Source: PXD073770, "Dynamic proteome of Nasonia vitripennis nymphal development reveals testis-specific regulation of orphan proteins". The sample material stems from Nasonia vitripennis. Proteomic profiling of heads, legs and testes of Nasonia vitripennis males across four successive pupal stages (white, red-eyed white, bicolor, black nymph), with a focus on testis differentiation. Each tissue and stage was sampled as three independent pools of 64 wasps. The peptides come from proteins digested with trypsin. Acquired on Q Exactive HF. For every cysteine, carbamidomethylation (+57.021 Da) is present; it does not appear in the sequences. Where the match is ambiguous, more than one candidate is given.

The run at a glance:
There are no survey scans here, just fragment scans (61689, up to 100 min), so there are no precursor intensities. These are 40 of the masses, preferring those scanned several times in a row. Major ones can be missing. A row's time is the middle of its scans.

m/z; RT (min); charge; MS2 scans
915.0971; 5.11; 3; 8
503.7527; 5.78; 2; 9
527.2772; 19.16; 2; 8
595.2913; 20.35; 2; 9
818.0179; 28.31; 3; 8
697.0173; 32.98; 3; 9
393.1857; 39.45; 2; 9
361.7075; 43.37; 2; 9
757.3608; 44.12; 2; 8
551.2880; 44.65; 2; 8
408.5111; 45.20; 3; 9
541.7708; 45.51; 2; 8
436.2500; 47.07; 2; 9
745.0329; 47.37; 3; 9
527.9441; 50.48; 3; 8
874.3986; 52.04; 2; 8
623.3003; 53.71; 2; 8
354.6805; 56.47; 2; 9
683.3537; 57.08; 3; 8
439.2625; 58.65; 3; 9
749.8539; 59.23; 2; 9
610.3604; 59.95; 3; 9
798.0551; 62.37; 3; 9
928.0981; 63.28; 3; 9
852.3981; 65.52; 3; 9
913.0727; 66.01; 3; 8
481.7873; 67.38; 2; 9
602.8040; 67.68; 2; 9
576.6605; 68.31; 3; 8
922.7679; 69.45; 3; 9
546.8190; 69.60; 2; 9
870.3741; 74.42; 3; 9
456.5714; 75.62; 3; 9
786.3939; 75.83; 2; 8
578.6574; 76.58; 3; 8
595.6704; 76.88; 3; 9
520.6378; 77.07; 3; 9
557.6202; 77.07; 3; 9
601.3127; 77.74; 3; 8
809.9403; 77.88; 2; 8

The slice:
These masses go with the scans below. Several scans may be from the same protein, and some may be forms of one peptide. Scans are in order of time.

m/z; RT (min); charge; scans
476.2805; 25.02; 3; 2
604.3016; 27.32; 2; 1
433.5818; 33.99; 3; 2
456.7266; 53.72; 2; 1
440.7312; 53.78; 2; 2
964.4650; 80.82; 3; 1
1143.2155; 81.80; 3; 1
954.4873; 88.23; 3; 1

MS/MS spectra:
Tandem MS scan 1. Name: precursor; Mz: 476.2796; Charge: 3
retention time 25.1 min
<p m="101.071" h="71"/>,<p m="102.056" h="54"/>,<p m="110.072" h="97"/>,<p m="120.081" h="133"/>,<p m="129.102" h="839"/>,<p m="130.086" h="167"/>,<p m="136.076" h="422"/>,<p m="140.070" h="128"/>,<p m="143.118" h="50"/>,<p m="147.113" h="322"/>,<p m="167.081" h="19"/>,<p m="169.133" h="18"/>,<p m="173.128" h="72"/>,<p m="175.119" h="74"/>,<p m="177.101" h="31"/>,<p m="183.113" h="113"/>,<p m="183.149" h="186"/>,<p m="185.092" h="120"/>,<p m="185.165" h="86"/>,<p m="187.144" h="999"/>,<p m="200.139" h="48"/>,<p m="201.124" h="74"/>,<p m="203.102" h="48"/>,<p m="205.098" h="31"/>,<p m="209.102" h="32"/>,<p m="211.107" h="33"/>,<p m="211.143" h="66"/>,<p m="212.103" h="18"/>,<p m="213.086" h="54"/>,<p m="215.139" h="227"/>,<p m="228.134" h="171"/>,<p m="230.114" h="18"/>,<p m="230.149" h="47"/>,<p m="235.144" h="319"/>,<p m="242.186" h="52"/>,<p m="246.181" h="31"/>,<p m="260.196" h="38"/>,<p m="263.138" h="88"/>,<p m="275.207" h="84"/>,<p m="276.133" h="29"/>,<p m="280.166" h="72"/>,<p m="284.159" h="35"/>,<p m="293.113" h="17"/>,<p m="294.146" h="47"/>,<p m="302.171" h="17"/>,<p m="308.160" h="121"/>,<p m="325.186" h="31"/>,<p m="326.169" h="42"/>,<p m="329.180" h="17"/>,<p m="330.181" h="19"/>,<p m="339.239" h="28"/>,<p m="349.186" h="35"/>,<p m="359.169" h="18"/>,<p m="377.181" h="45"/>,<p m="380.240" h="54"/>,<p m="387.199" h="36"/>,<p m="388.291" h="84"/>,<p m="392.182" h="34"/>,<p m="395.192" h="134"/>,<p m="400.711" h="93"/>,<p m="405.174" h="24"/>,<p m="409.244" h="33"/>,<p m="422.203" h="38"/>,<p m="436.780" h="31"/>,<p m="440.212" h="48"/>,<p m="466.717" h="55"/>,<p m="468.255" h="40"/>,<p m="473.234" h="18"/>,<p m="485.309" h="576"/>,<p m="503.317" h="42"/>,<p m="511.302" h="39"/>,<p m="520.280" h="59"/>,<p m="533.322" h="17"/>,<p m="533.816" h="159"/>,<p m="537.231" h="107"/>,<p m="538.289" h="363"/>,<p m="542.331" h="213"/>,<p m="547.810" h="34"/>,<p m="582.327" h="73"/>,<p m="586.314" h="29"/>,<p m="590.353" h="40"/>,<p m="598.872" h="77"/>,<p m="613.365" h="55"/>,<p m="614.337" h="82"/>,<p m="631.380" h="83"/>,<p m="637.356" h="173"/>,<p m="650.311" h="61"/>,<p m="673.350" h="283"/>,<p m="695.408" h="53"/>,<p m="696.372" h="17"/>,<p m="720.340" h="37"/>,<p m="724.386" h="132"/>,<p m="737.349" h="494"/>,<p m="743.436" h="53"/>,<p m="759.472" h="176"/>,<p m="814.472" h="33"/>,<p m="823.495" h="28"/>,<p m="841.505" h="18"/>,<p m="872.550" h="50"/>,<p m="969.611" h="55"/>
Likeliest peptide: ETLNPIKQDIKK
Confidence in the match: 0.99
Other possibilities: nothing close
Assignments: 129.10 is y1-H2O, 485.31 is y8++, 147.11 is y1, 542.33 is y9++, 759.47 is y6, 130.09 is y1-NH3, 533.82 is y9-NH3++, 388.29 is y3, 275.21 is y2, 631.38 is y5, 598.87 is y10++, 582.33 is internal-PIKQD, 101.07 is immonium Q, 520.28 is b9++, 969.61 is y8, 613.37 is y5-H2O, 213.09 is b2-H2O, 380.24 is y6++, 102.06 is a1, 695.41 is internal-PIKQDI, 872.55 is y7, 440.21 is b4-H2O, 203.10 is a2, 326.17 is b3-H2O, 503.32 is y4, 590.35 is y10-NH3++, 325.19 is internal-LNP, 436.78 is y7++, 339.24 is internal-PIK, 533.32 is y9-H2O++, 329.18 is internal-TLN

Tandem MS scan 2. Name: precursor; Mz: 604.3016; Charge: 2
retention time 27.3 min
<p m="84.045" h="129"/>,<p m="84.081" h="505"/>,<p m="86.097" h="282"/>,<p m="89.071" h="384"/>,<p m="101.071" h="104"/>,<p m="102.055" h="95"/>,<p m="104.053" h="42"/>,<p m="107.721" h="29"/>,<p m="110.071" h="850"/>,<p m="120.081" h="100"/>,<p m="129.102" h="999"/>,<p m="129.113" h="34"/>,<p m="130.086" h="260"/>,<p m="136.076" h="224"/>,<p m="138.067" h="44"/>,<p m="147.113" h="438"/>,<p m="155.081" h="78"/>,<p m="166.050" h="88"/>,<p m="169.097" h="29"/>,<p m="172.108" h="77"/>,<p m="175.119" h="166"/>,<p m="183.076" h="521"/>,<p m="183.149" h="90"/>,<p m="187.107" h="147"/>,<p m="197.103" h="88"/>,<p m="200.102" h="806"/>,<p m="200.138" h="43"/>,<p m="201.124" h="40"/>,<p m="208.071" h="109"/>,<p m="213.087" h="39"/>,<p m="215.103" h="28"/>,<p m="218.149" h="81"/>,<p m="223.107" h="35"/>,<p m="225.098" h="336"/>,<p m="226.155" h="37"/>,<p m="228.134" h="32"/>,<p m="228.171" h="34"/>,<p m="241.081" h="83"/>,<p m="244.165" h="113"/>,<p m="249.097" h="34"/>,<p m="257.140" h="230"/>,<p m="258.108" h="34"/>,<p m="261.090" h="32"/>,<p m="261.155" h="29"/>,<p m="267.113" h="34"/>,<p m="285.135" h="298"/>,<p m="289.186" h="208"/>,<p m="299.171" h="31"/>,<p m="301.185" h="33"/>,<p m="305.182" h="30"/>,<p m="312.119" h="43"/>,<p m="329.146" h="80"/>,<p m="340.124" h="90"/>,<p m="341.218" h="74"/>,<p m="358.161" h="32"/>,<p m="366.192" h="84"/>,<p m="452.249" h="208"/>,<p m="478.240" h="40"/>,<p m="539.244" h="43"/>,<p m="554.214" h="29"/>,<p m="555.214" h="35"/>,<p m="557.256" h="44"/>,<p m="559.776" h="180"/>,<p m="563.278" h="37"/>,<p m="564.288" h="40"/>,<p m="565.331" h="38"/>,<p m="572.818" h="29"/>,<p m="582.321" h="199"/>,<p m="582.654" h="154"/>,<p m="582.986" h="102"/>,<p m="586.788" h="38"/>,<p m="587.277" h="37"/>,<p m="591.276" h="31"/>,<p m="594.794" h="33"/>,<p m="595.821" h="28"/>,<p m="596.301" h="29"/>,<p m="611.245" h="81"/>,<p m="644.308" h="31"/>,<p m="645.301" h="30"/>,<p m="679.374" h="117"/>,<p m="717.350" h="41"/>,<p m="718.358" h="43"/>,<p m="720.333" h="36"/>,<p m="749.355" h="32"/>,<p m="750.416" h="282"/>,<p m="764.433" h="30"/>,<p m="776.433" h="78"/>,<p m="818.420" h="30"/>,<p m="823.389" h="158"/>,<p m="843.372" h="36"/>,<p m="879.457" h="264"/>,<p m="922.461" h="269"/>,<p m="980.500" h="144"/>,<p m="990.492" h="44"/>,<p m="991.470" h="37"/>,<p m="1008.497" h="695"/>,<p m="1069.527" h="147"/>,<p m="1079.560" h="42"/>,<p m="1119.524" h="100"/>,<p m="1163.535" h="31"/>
Likeliest peptide: AQEEANLYAAK
Confidence in the match: 0.99
Other possibilities: nothing close
Assignments: 129.10 is y1-H2O, 200.10 is b2, 1008.50 is y9, 183.08 is b2-NH3, 84.08 is immonium K-NH3, 147.11 is y1, 86.10 is immonium L/I, 750.42 is y7, 879.46 is y8, 130.09 is y1-NH3, 136.08 is immonium Y, 452.25 is y4, 289.19 is y3, 559.78 is y10-H2O++, 84.05 is immonium E-H2O, 679.37 is y6, 101.07 is immonium Q, 1119.52 is y10-NH3, 102.06 is immonium E, 218.15 is y2, 329.15 is b3, 172.11 is a2, 990.49 is y9-H2O, 312.12 is b3-NH3, 200.14 is y2-H2O, 201.12 is y2-NH3, 565.33 is y5, 991.47 is y9-NH3, 299.17 is internal-ANL

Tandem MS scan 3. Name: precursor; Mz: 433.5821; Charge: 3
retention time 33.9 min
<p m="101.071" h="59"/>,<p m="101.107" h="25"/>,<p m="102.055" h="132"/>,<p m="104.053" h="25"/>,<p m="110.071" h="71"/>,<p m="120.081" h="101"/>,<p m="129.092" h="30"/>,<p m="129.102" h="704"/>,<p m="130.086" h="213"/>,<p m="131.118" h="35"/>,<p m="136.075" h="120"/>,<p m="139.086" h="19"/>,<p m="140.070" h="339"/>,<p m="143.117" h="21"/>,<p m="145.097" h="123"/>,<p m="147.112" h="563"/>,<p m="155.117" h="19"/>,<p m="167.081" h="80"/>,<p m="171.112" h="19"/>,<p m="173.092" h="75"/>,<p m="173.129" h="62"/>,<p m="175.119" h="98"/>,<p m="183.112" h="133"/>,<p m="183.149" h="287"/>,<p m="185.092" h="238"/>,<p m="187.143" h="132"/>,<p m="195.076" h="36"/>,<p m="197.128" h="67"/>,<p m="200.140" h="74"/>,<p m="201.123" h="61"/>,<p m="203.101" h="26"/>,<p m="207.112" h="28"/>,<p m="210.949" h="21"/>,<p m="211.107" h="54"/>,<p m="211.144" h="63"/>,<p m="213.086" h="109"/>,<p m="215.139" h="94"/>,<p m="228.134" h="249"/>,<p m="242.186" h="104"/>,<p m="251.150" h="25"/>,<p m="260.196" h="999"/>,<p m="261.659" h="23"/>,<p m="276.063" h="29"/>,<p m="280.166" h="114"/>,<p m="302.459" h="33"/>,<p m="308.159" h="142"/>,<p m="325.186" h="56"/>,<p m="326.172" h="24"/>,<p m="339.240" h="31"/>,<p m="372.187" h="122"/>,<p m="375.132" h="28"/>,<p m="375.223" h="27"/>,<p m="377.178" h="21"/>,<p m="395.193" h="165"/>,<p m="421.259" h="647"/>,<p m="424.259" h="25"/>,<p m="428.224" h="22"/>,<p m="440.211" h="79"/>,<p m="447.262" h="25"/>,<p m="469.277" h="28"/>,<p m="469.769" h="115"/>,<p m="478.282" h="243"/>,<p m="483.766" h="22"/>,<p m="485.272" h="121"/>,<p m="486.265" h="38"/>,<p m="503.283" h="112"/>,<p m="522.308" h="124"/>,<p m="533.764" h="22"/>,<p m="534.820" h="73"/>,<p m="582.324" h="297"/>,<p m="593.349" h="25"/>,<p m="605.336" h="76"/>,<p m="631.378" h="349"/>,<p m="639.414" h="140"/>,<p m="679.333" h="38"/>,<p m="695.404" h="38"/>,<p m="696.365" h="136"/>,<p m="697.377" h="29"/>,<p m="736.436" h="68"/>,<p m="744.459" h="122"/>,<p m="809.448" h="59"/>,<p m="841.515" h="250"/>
Relative to scan 1, this peptide measures about 128.09 Da lighter. The peaks in common include scan 1's y1. Moved by the same mass: that scan's y3 to 260.20 (y2 here), y4 to 375.22 (y3 here), y5 to 503.28 (y4 here), y6 to 631.38 (y5 here), y7 to 744.46 (y6 here).
Likeliest peptide: ETLNPIKQDIK
Confidence in the match: 0.99
Other possibilities: nothing close
Assignments: 260.20 is y2, 129.10 is y1-H2O, 421.26 is y7++, 147.11 is y1, 631.38 is y5, 582.32 is internal-PIKQD, 183.15 is internal-PI-CO, 841.52 is y7, 228.13 is internal-LN, 478.28 is y8++, 130.09 is y1-NH3, 102.06 is a1, 187.14 is internal-TL-CO, 744.46 is y6, 372.19 is internal-KQD, 485.27 is y4-H2O, 469.77 is y8-NH3++, 503.28 is y4, 213.09 is b2-H2O, 242.19 is y2-H2O, 215.14 is internal-TL, 440.21 is b4-H2O, 200.14 is internal-LN-CO, 534.82 is y9++, 197.13 is internal-TL-H2O, 211.14 is internal-PI, 101.07 is immonium Q, 325.19 is internal-LNP, 695.40 is internal-PIKQDI, 339.24 is internal-PIK, 469.28 is y8-H2O++, 375.22 is y3, 203.10 is a2, 101.11 is immonium K, 326.17 is b3-H2O

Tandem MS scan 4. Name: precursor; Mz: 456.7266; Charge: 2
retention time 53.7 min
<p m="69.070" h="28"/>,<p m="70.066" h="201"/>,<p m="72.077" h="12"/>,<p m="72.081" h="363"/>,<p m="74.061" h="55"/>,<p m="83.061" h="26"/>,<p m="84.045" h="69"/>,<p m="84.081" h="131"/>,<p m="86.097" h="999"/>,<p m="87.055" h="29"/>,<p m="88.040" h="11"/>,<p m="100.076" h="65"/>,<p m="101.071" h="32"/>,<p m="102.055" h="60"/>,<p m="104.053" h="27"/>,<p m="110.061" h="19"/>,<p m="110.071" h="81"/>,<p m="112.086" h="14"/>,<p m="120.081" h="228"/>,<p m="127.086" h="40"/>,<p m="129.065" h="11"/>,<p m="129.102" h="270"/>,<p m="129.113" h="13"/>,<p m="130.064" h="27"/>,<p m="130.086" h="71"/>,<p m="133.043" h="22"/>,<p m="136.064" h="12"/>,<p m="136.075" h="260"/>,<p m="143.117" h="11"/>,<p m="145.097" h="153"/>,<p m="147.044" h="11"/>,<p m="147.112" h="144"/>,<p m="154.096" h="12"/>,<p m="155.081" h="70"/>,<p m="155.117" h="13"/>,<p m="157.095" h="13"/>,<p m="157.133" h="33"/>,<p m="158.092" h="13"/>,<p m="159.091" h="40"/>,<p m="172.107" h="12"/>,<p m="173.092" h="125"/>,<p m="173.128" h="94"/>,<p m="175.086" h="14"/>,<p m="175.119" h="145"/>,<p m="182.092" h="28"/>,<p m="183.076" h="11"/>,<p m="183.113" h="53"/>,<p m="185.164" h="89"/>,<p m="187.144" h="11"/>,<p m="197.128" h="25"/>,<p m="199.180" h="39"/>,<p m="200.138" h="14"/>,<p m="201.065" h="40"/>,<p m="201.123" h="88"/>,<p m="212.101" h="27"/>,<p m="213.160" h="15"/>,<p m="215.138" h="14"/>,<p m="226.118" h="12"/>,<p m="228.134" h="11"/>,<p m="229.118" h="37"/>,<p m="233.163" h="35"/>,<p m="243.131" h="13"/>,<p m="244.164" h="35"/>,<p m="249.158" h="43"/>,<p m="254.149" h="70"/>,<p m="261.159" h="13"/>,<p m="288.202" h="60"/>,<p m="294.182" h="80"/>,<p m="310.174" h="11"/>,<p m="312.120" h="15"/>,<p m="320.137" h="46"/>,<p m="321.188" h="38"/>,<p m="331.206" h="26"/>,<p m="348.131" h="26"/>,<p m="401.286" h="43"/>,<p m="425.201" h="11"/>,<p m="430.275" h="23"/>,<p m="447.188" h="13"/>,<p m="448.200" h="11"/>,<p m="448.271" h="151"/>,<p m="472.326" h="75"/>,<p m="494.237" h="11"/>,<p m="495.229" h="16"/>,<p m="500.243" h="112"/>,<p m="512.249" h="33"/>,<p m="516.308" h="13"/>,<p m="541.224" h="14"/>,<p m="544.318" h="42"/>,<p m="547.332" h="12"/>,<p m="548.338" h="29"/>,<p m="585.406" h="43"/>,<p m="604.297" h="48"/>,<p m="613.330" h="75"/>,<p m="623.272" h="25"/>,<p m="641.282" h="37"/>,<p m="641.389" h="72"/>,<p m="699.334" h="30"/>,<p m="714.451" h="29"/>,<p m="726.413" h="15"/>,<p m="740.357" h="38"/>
Likeliest peptide: ATVEW(diox)FK
Confidence in the match: 0.75
Other possibilities: nothing close
Assignments: 72.08 is immonium V, 129.10 is y1-H2O, 120.08 is immonium F, 145.10 is a2, 147.11 is y1, 84.08 is immonium K-NH3, 173.09 is b2, 294.18 is y2, 130.09 is y1-NH3, 254.15 is b3-H2O, 155.08 is b2-H2O, 84.05 is immonium E-H2O, 102.06 is immonium E, 74.06 is immonium T, 159.09 is immonium W, 740.36 is y5, 641.28 is y4, 244.16 is a3, 512.25 is y3, 623.27 is y4-H2O, 495.23 is y3-NH3, 447.19 is internal-VEW(diox), 494.24 is y3-H2O

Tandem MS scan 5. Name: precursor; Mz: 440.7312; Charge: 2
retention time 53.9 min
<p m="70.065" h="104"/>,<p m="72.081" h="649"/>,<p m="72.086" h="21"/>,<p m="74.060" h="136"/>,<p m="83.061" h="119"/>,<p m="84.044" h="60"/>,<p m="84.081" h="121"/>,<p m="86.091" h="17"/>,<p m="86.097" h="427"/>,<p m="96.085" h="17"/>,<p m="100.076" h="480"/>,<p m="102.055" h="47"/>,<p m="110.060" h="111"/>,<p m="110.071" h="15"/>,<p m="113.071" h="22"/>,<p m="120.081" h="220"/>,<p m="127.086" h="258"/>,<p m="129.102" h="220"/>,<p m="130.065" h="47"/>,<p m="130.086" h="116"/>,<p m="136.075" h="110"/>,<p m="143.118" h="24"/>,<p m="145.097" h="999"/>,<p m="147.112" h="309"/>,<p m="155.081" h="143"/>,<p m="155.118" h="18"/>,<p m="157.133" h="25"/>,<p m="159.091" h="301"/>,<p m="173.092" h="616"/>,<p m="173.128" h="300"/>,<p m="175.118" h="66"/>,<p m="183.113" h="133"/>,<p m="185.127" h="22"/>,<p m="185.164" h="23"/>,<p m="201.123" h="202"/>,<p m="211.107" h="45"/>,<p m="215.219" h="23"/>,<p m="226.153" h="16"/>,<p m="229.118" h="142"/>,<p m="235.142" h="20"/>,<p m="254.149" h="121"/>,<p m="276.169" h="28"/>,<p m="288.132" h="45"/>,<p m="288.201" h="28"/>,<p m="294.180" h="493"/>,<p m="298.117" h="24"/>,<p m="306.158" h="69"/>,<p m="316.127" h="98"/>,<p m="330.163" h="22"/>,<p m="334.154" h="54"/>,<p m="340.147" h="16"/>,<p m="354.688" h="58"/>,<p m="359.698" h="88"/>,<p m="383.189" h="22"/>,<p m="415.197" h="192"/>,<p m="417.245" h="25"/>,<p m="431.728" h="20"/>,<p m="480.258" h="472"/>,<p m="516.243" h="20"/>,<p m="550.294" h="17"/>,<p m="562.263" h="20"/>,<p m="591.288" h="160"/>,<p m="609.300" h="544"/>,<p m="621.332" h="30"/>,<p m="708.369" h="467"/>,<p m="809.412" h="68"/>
Likeliest peptide: ATVEWFK
Confidence in the match: 0.99
Other possibilities: nothing close
Assignments: 145.10 is a2, 72.08 is immonium V, 173.09 is b2, 609.30 is y4, 294.18 is y2, 480.26 is y3, 708.37 is y5, 147.11 is y1, 159.09 is immonium W, 173.13 is internal-TV-CO, 120.08 is immonium F, 129.10 is y1-H2O, 201.12 is internal-TV, 415.20 is internal-VEW, 591.29 is y4-H2O, 155.08 is b2-H2O, 229.12 is internal-VE, 74.06 is immonium T, 183.11 is internal-TV-H2O, 84.08 is immonium K-NH3, 254.15 is b3-H2O, 130.09 is y1-NH3, 316.13 is internal-EW, 306.16 is internal-WF-CO, 809.41 is y6, 84.04 is immonium E-H2O, 354.69 is y5++, 334.15 is internal-WF, 102.06 is immonium E, 288.13 is internal-EW-CO, 211.11 is internal-VE-H2O, 276.17 is y2-H2O, 298.12 is internal-EW-H2O, 383.19 is b4-H2O, 330.16 is internal-TVE, 431.73 is prec-H2O++, 516.24 is internal-TVEW, 562.26 is internal-VEWF

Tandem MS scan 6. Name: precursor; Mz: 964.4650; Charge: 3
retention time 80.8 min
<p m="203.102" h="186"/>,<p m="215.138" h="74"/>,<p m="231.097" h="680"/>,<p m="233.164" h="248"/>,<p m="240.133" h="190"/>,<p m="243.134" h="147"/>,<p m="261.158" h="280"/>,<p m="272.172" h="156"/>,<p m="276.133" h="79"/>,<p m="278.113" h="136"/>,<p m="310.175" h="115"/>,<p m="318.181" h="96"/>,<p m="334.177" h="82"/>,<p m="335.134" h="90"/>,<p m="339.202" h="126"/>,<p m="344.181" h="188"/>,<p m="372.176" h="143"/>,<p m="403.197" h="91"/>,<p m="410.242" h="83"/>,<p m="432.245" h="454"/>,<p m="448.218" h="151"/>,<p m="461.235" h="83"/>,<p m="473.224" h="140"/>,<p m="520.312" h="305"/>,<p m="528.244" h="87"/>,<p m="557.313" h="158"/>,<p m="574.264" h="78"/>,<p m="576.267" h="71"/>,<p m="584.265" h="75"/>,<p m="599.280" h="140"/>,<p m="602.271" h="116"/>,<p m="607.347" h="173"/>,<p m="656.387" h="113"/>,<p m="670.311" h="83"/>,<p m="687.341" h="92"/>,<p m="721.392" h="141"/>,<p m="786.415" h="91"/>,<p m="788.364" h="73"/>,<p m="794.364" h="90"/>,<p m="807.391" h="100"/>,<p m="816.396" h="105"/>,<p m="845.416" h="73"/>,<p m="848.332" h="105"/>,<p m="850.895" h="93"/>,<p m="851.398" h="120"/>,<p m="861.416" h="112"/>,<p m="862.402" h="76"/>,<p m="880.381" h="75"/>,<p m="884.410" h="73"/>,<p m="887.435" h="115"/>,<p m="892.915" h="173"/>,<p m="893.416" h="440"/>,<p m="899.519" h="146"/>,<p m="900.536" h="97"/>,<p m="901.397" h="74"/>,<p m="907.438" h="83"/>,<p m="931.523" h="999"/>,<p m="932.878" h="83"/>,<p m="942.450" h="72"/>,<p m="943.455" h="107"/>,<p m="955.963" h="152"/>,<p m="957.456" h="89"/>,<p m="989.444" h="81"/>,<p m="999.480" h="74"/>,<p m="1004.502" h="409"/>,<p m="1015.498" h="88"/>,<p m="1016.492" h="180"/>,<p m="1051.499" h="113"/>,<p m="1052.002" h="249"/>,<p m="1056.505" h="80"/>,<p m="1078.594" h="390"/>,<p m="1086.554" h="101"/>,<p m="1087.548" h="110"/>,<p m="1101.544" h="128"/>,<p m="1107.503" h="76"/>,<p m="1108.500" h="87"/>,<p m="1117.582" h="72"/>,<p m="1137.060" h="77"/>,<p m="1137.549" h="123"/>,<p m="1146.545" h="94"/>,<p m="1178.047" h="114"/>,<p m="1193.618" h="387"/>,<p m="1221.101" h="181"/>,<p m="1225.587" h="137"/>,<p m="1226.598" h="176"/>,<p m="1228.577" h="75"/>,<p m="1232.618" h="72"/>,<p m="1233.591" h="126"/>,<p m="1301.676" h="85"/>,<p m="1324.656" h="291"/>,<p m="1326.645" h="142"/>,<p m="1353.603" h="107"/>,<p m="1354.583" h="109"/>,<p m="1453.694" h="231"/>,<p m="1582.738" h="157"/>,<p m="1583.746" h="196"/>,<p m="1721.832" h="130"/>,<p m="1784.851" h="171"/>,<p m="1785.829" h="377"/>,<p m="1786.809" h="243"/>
Likeliest peptide: LFFQNENSPISPM(ox)HDIPLFADEANK as its M+1 isotope
Confidence in the match: 0.98
Other possibilities: nothing close
Assignments: 893.42 is b7, 1004.50 is y9, 261.16 is b2, 233.16 is a2, 955.96 is y17++, 851.40 is y15++ iso1, 1178.05 is y21++, 807.39 is y14++, 850.90 is y15++, 794.36 is y7, 461.24 is y4, 907.44 is y8, 1056.51 is y19++, 999.48 is y18++, 1117.58 is y10, 1232.62 is y11, 576.27 is y5

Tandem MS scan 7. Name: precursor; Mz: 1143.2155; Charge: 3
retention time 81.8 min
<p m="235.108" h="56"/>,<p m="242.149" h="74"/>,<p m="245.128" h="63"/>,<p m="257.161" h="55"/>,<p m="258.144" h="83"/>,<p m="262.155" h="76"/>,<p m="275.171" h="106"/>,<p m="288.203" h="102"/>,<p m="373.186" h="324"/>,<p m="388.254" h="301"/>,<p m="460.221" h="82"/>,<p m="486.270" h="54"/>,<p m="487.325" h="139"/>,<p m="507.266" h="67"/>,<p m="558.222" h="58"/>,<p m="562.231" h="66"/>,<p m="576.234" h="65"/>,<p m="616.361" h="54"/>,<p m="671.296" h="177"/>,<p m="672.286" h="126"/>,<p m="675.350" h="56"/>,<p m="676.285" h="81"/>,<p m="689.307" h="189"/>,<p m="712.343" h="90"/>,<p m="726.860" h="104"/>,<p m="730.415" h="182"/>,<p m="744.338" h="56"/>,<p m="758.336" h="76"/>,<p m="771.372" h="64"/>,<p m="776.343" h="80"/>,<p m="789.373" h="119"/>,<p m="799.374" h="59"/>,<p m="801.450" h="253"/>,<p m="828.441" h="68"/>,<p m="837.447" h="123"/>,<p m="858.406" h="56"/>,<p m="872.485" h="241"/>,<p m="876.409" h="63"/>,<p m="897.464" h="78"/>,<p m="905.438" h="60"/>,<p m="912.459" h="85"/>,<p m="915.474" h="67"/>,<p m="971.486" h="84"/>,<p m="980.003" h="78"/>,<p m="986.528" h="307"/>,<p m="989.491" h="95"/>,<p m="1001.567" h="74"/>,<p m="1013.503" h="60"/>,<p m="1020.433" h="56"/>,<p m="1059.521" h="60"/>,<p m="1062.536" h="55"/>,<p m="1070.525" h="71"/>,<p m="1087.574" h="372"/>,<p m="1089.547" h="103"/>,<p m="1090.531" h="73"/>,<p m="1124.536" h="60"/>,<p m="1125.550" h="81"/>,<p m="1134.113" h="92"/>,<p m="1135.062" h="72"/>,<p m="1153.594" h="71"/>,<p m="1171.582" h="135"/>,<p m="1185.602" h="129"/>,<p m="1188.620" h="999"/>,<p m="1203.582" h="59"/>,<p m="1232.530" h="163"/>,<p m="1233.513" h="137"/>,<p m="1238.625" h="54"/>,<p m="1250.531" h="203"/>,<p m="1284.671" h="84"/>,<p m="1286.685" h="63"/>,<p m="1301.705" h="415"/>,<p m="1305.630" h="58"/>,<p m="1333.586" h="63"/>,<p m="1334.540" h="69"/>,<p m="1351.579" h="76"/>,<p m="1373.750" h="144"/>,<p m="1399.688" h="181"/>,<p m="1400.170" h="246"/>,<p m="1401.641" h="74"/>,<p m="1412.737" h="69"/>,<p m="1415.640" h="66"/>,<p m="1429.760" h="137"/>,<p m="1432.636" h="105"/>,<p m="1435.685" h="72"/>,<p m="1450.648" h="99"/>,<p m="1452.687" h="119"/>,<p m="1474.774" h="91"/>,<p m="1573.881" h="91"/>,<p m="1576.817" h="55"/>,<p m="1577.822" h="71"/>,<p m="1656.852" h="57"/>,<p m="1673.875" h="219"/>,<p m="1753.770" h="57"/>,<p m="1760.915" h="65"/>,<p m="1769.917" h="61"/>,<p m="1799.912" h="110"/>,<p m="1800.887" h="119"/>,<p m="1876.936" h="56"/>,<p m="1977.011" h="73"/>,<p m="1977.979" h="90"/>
Likeliest peptide: ETSSGNISCTNVTVTDSPFQITTNAANEVLQK as its M+1 isotope
Confidence in the match: 0.99
Other possibilities: nothing close
Assignments: 1188.62 is y11, 1301.71 is y12, 1087.57 is y10, 373.19 is internal-PFQ, 986.53 is y9, 388.25 is y3, 801.45 is y7, 872.49 is y8, 1673.88 is y15, 1250.53 is b12, 689.31 is b7, 730.42 is y6, 671.30 is b7-H2O, 1232.53 is b12-H2O, 487.33 is y4, 1233.51 is b12-NH3, 1429.76 is y13, 1171.58 is y11-NH3, 672.29 is b7-NH3, 837.45 is y15++, 275.17 is y2, 1432.64 is b14-H2O, 1450.65 is b14, 1284.67 is y12-NH3, 258.14 is y2-NH3, 460.22 is internal-SPFQ, 776.34 is b8, 980.00 is y18-H2O++, 758.34 is b8-H2O, 1351.58 is b13, 242.15 is internal-QI, 1977.01 is y18, 1577.82 is y14 iso1, 1412.74 is y13-NH3, 1334.54 is b13-NH3, 828.44 is y15-H2O++, 576.23 is b6, 1760.92 is y16, 1333.59 is b13-H2O, 245.13 is internal-PF, 558.22 is b6-H2O, 1656.85 is y15-NH3, 1753.77 is b17, 1576.82 is y14, 257.16 is y2-H2O, 616.36 is y5, 486.27 is internal-PFQI

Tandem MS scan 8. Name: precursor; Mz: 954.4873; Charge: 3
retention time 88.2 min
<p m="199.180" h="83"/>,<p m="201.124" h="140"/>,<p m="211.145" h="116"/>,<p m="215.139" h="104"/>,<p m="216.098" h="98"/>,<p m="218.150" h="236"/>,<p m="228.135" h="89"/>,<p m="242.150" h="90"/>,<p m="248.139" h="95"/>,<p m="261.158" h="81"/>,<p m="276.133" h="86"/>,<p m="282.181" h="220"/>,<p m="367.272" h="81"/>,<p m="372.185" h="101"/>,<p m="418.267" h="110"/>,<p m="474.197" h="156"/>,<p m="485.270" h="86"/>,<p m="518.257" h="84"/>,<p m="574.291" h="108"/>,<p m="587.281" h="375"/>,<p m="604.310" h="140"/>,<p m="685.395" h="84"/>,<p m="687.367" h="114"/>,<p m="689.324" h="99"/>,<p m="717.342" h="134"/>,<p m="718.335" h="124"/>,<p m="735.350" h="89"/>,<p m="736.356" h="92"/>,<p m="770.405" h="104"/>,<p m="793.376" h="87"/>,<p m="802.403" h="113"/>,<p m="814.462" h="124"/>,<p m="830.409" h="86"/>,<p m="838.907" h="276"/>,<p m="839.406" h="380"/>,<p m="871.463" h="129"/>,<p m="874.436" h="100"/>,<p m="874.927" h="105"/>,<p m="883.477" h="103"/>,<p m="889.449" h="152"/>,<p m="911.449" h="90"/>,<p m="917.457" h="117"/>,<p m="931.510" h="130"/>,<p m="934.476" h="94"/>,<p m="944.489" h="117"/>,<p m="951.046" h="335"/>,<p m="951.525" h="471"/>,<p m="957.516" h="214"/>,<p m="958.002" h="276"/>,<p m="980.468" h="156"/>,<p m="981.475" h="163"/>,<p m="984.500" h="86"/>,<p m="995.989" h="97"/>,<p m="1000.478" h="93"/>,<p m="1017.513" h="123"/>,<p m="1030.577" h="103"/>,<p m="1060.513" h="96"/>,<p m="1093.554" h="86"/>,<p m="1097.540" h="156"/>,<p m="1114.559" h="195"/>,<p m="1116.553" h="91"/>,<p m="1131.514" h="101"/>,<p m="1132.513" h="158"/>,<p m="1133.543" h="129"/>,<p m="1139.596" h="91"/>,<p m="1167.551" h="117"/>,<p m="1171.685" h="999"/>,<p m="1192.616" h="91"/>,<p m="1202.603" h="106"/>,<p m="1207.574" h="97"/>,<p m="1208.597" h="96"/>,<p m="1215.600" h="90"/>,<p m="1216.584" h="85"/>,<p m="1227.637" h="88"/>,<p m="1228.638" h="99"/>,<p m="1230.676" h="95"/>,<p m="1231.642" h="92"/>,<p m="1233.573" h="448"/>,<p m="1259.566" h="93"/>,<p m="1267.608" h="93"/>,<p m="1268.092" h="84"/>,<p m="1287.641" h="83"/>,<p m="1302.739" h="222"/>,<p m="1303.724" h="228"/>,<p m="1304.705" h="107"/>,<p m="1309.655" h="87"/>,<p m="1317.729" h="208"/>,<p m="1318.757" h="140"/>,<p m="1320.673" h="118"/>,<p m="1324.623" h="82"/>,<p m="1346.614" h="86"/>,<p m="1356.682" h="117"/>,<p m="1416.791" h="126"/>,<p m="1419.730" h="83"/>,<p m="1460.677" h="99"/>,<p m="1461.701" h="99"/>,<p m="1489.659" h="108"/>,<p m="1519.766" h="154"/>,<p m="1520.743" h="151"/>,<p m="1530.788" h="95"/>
Likeliest peptide: KQDIGDILQQIM(ox)NITDQSLDEAQAR as its M+2 isotope
Confidence in the match: 0.85
Other possibilities: nothing close
Assignments: 1233.57 is y11, 1132.51 is y10, 980.47 is y17-NH3++, 889.45 is y8, 1017.51 is y9, 802.40 is y7, 574.29 is y5, 770.41 is b7, 883.48 is b8, 372.19 is b3, 689.32 is y6, 1460.68 is y13, 1000.48 is y9-NH3, 1139.60 is b10, 485.27 is b4, 1093.55 is y19-NH3++

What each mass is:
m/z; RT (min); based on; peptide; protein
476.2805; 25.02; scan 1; ETLNPIKQDIKK; Inorganic pyrophosphatase (A0A7M7Q2M4)
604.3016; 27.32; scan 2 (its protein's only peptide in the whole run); AQEEANLYAAK; Homeobox protein extradenticle (A0A7M7IN80) (rests on one peptide)
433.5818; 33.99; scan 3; ETLNPIKQDIK; Inorganic pyrophosphatase (A0A7M7Q2M4)
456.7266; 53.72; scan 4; ATVEW(diox)FK (uncertain); Inorganic pyrophosphatase (A0A7M7Q2M4), if the peptide is right
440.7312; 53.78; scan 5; ATVEWFK; Inorganic pyrophosphatase (A0A7M7Q2M4)
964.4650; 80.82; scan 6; LFFQNENSPISPM(ox)HDIPLFADEANK as its M+1 isotope; Inorganic pyrophosphatase (A0A7M7Q2M4)
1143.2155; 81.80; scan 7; ETSSGNISCTNVTVTDSPFQITTNAANEVLQK as its M+1 isotope; Inorganic pyrophosphatase (A0A7M7Q2M4)
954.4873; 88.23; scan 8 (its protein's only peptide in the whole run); KQDIGDILQQIM(ox)NITDQSLDEAQAR as its M+2 isotope; Homeobox protein extradenticle (A0A7M7IN80) (rests on one peptide)

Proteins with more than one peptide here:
- Scans 1, 3, 5, 6 and 7: 5 peptides of Inorganic pyrophosphatase (100120530, A0A7M7Q2M4). These scans cover residues 72-96, 118-129, 239-245 and 288-319 of its 347 residues. Scan 4 may belong here too.
- Scans 2 and 8: 2 peptides of Homeobox protein extradenticle (A0A7M7IN80). These scans cover residues 53-77 and 314-324 of its 431 residues.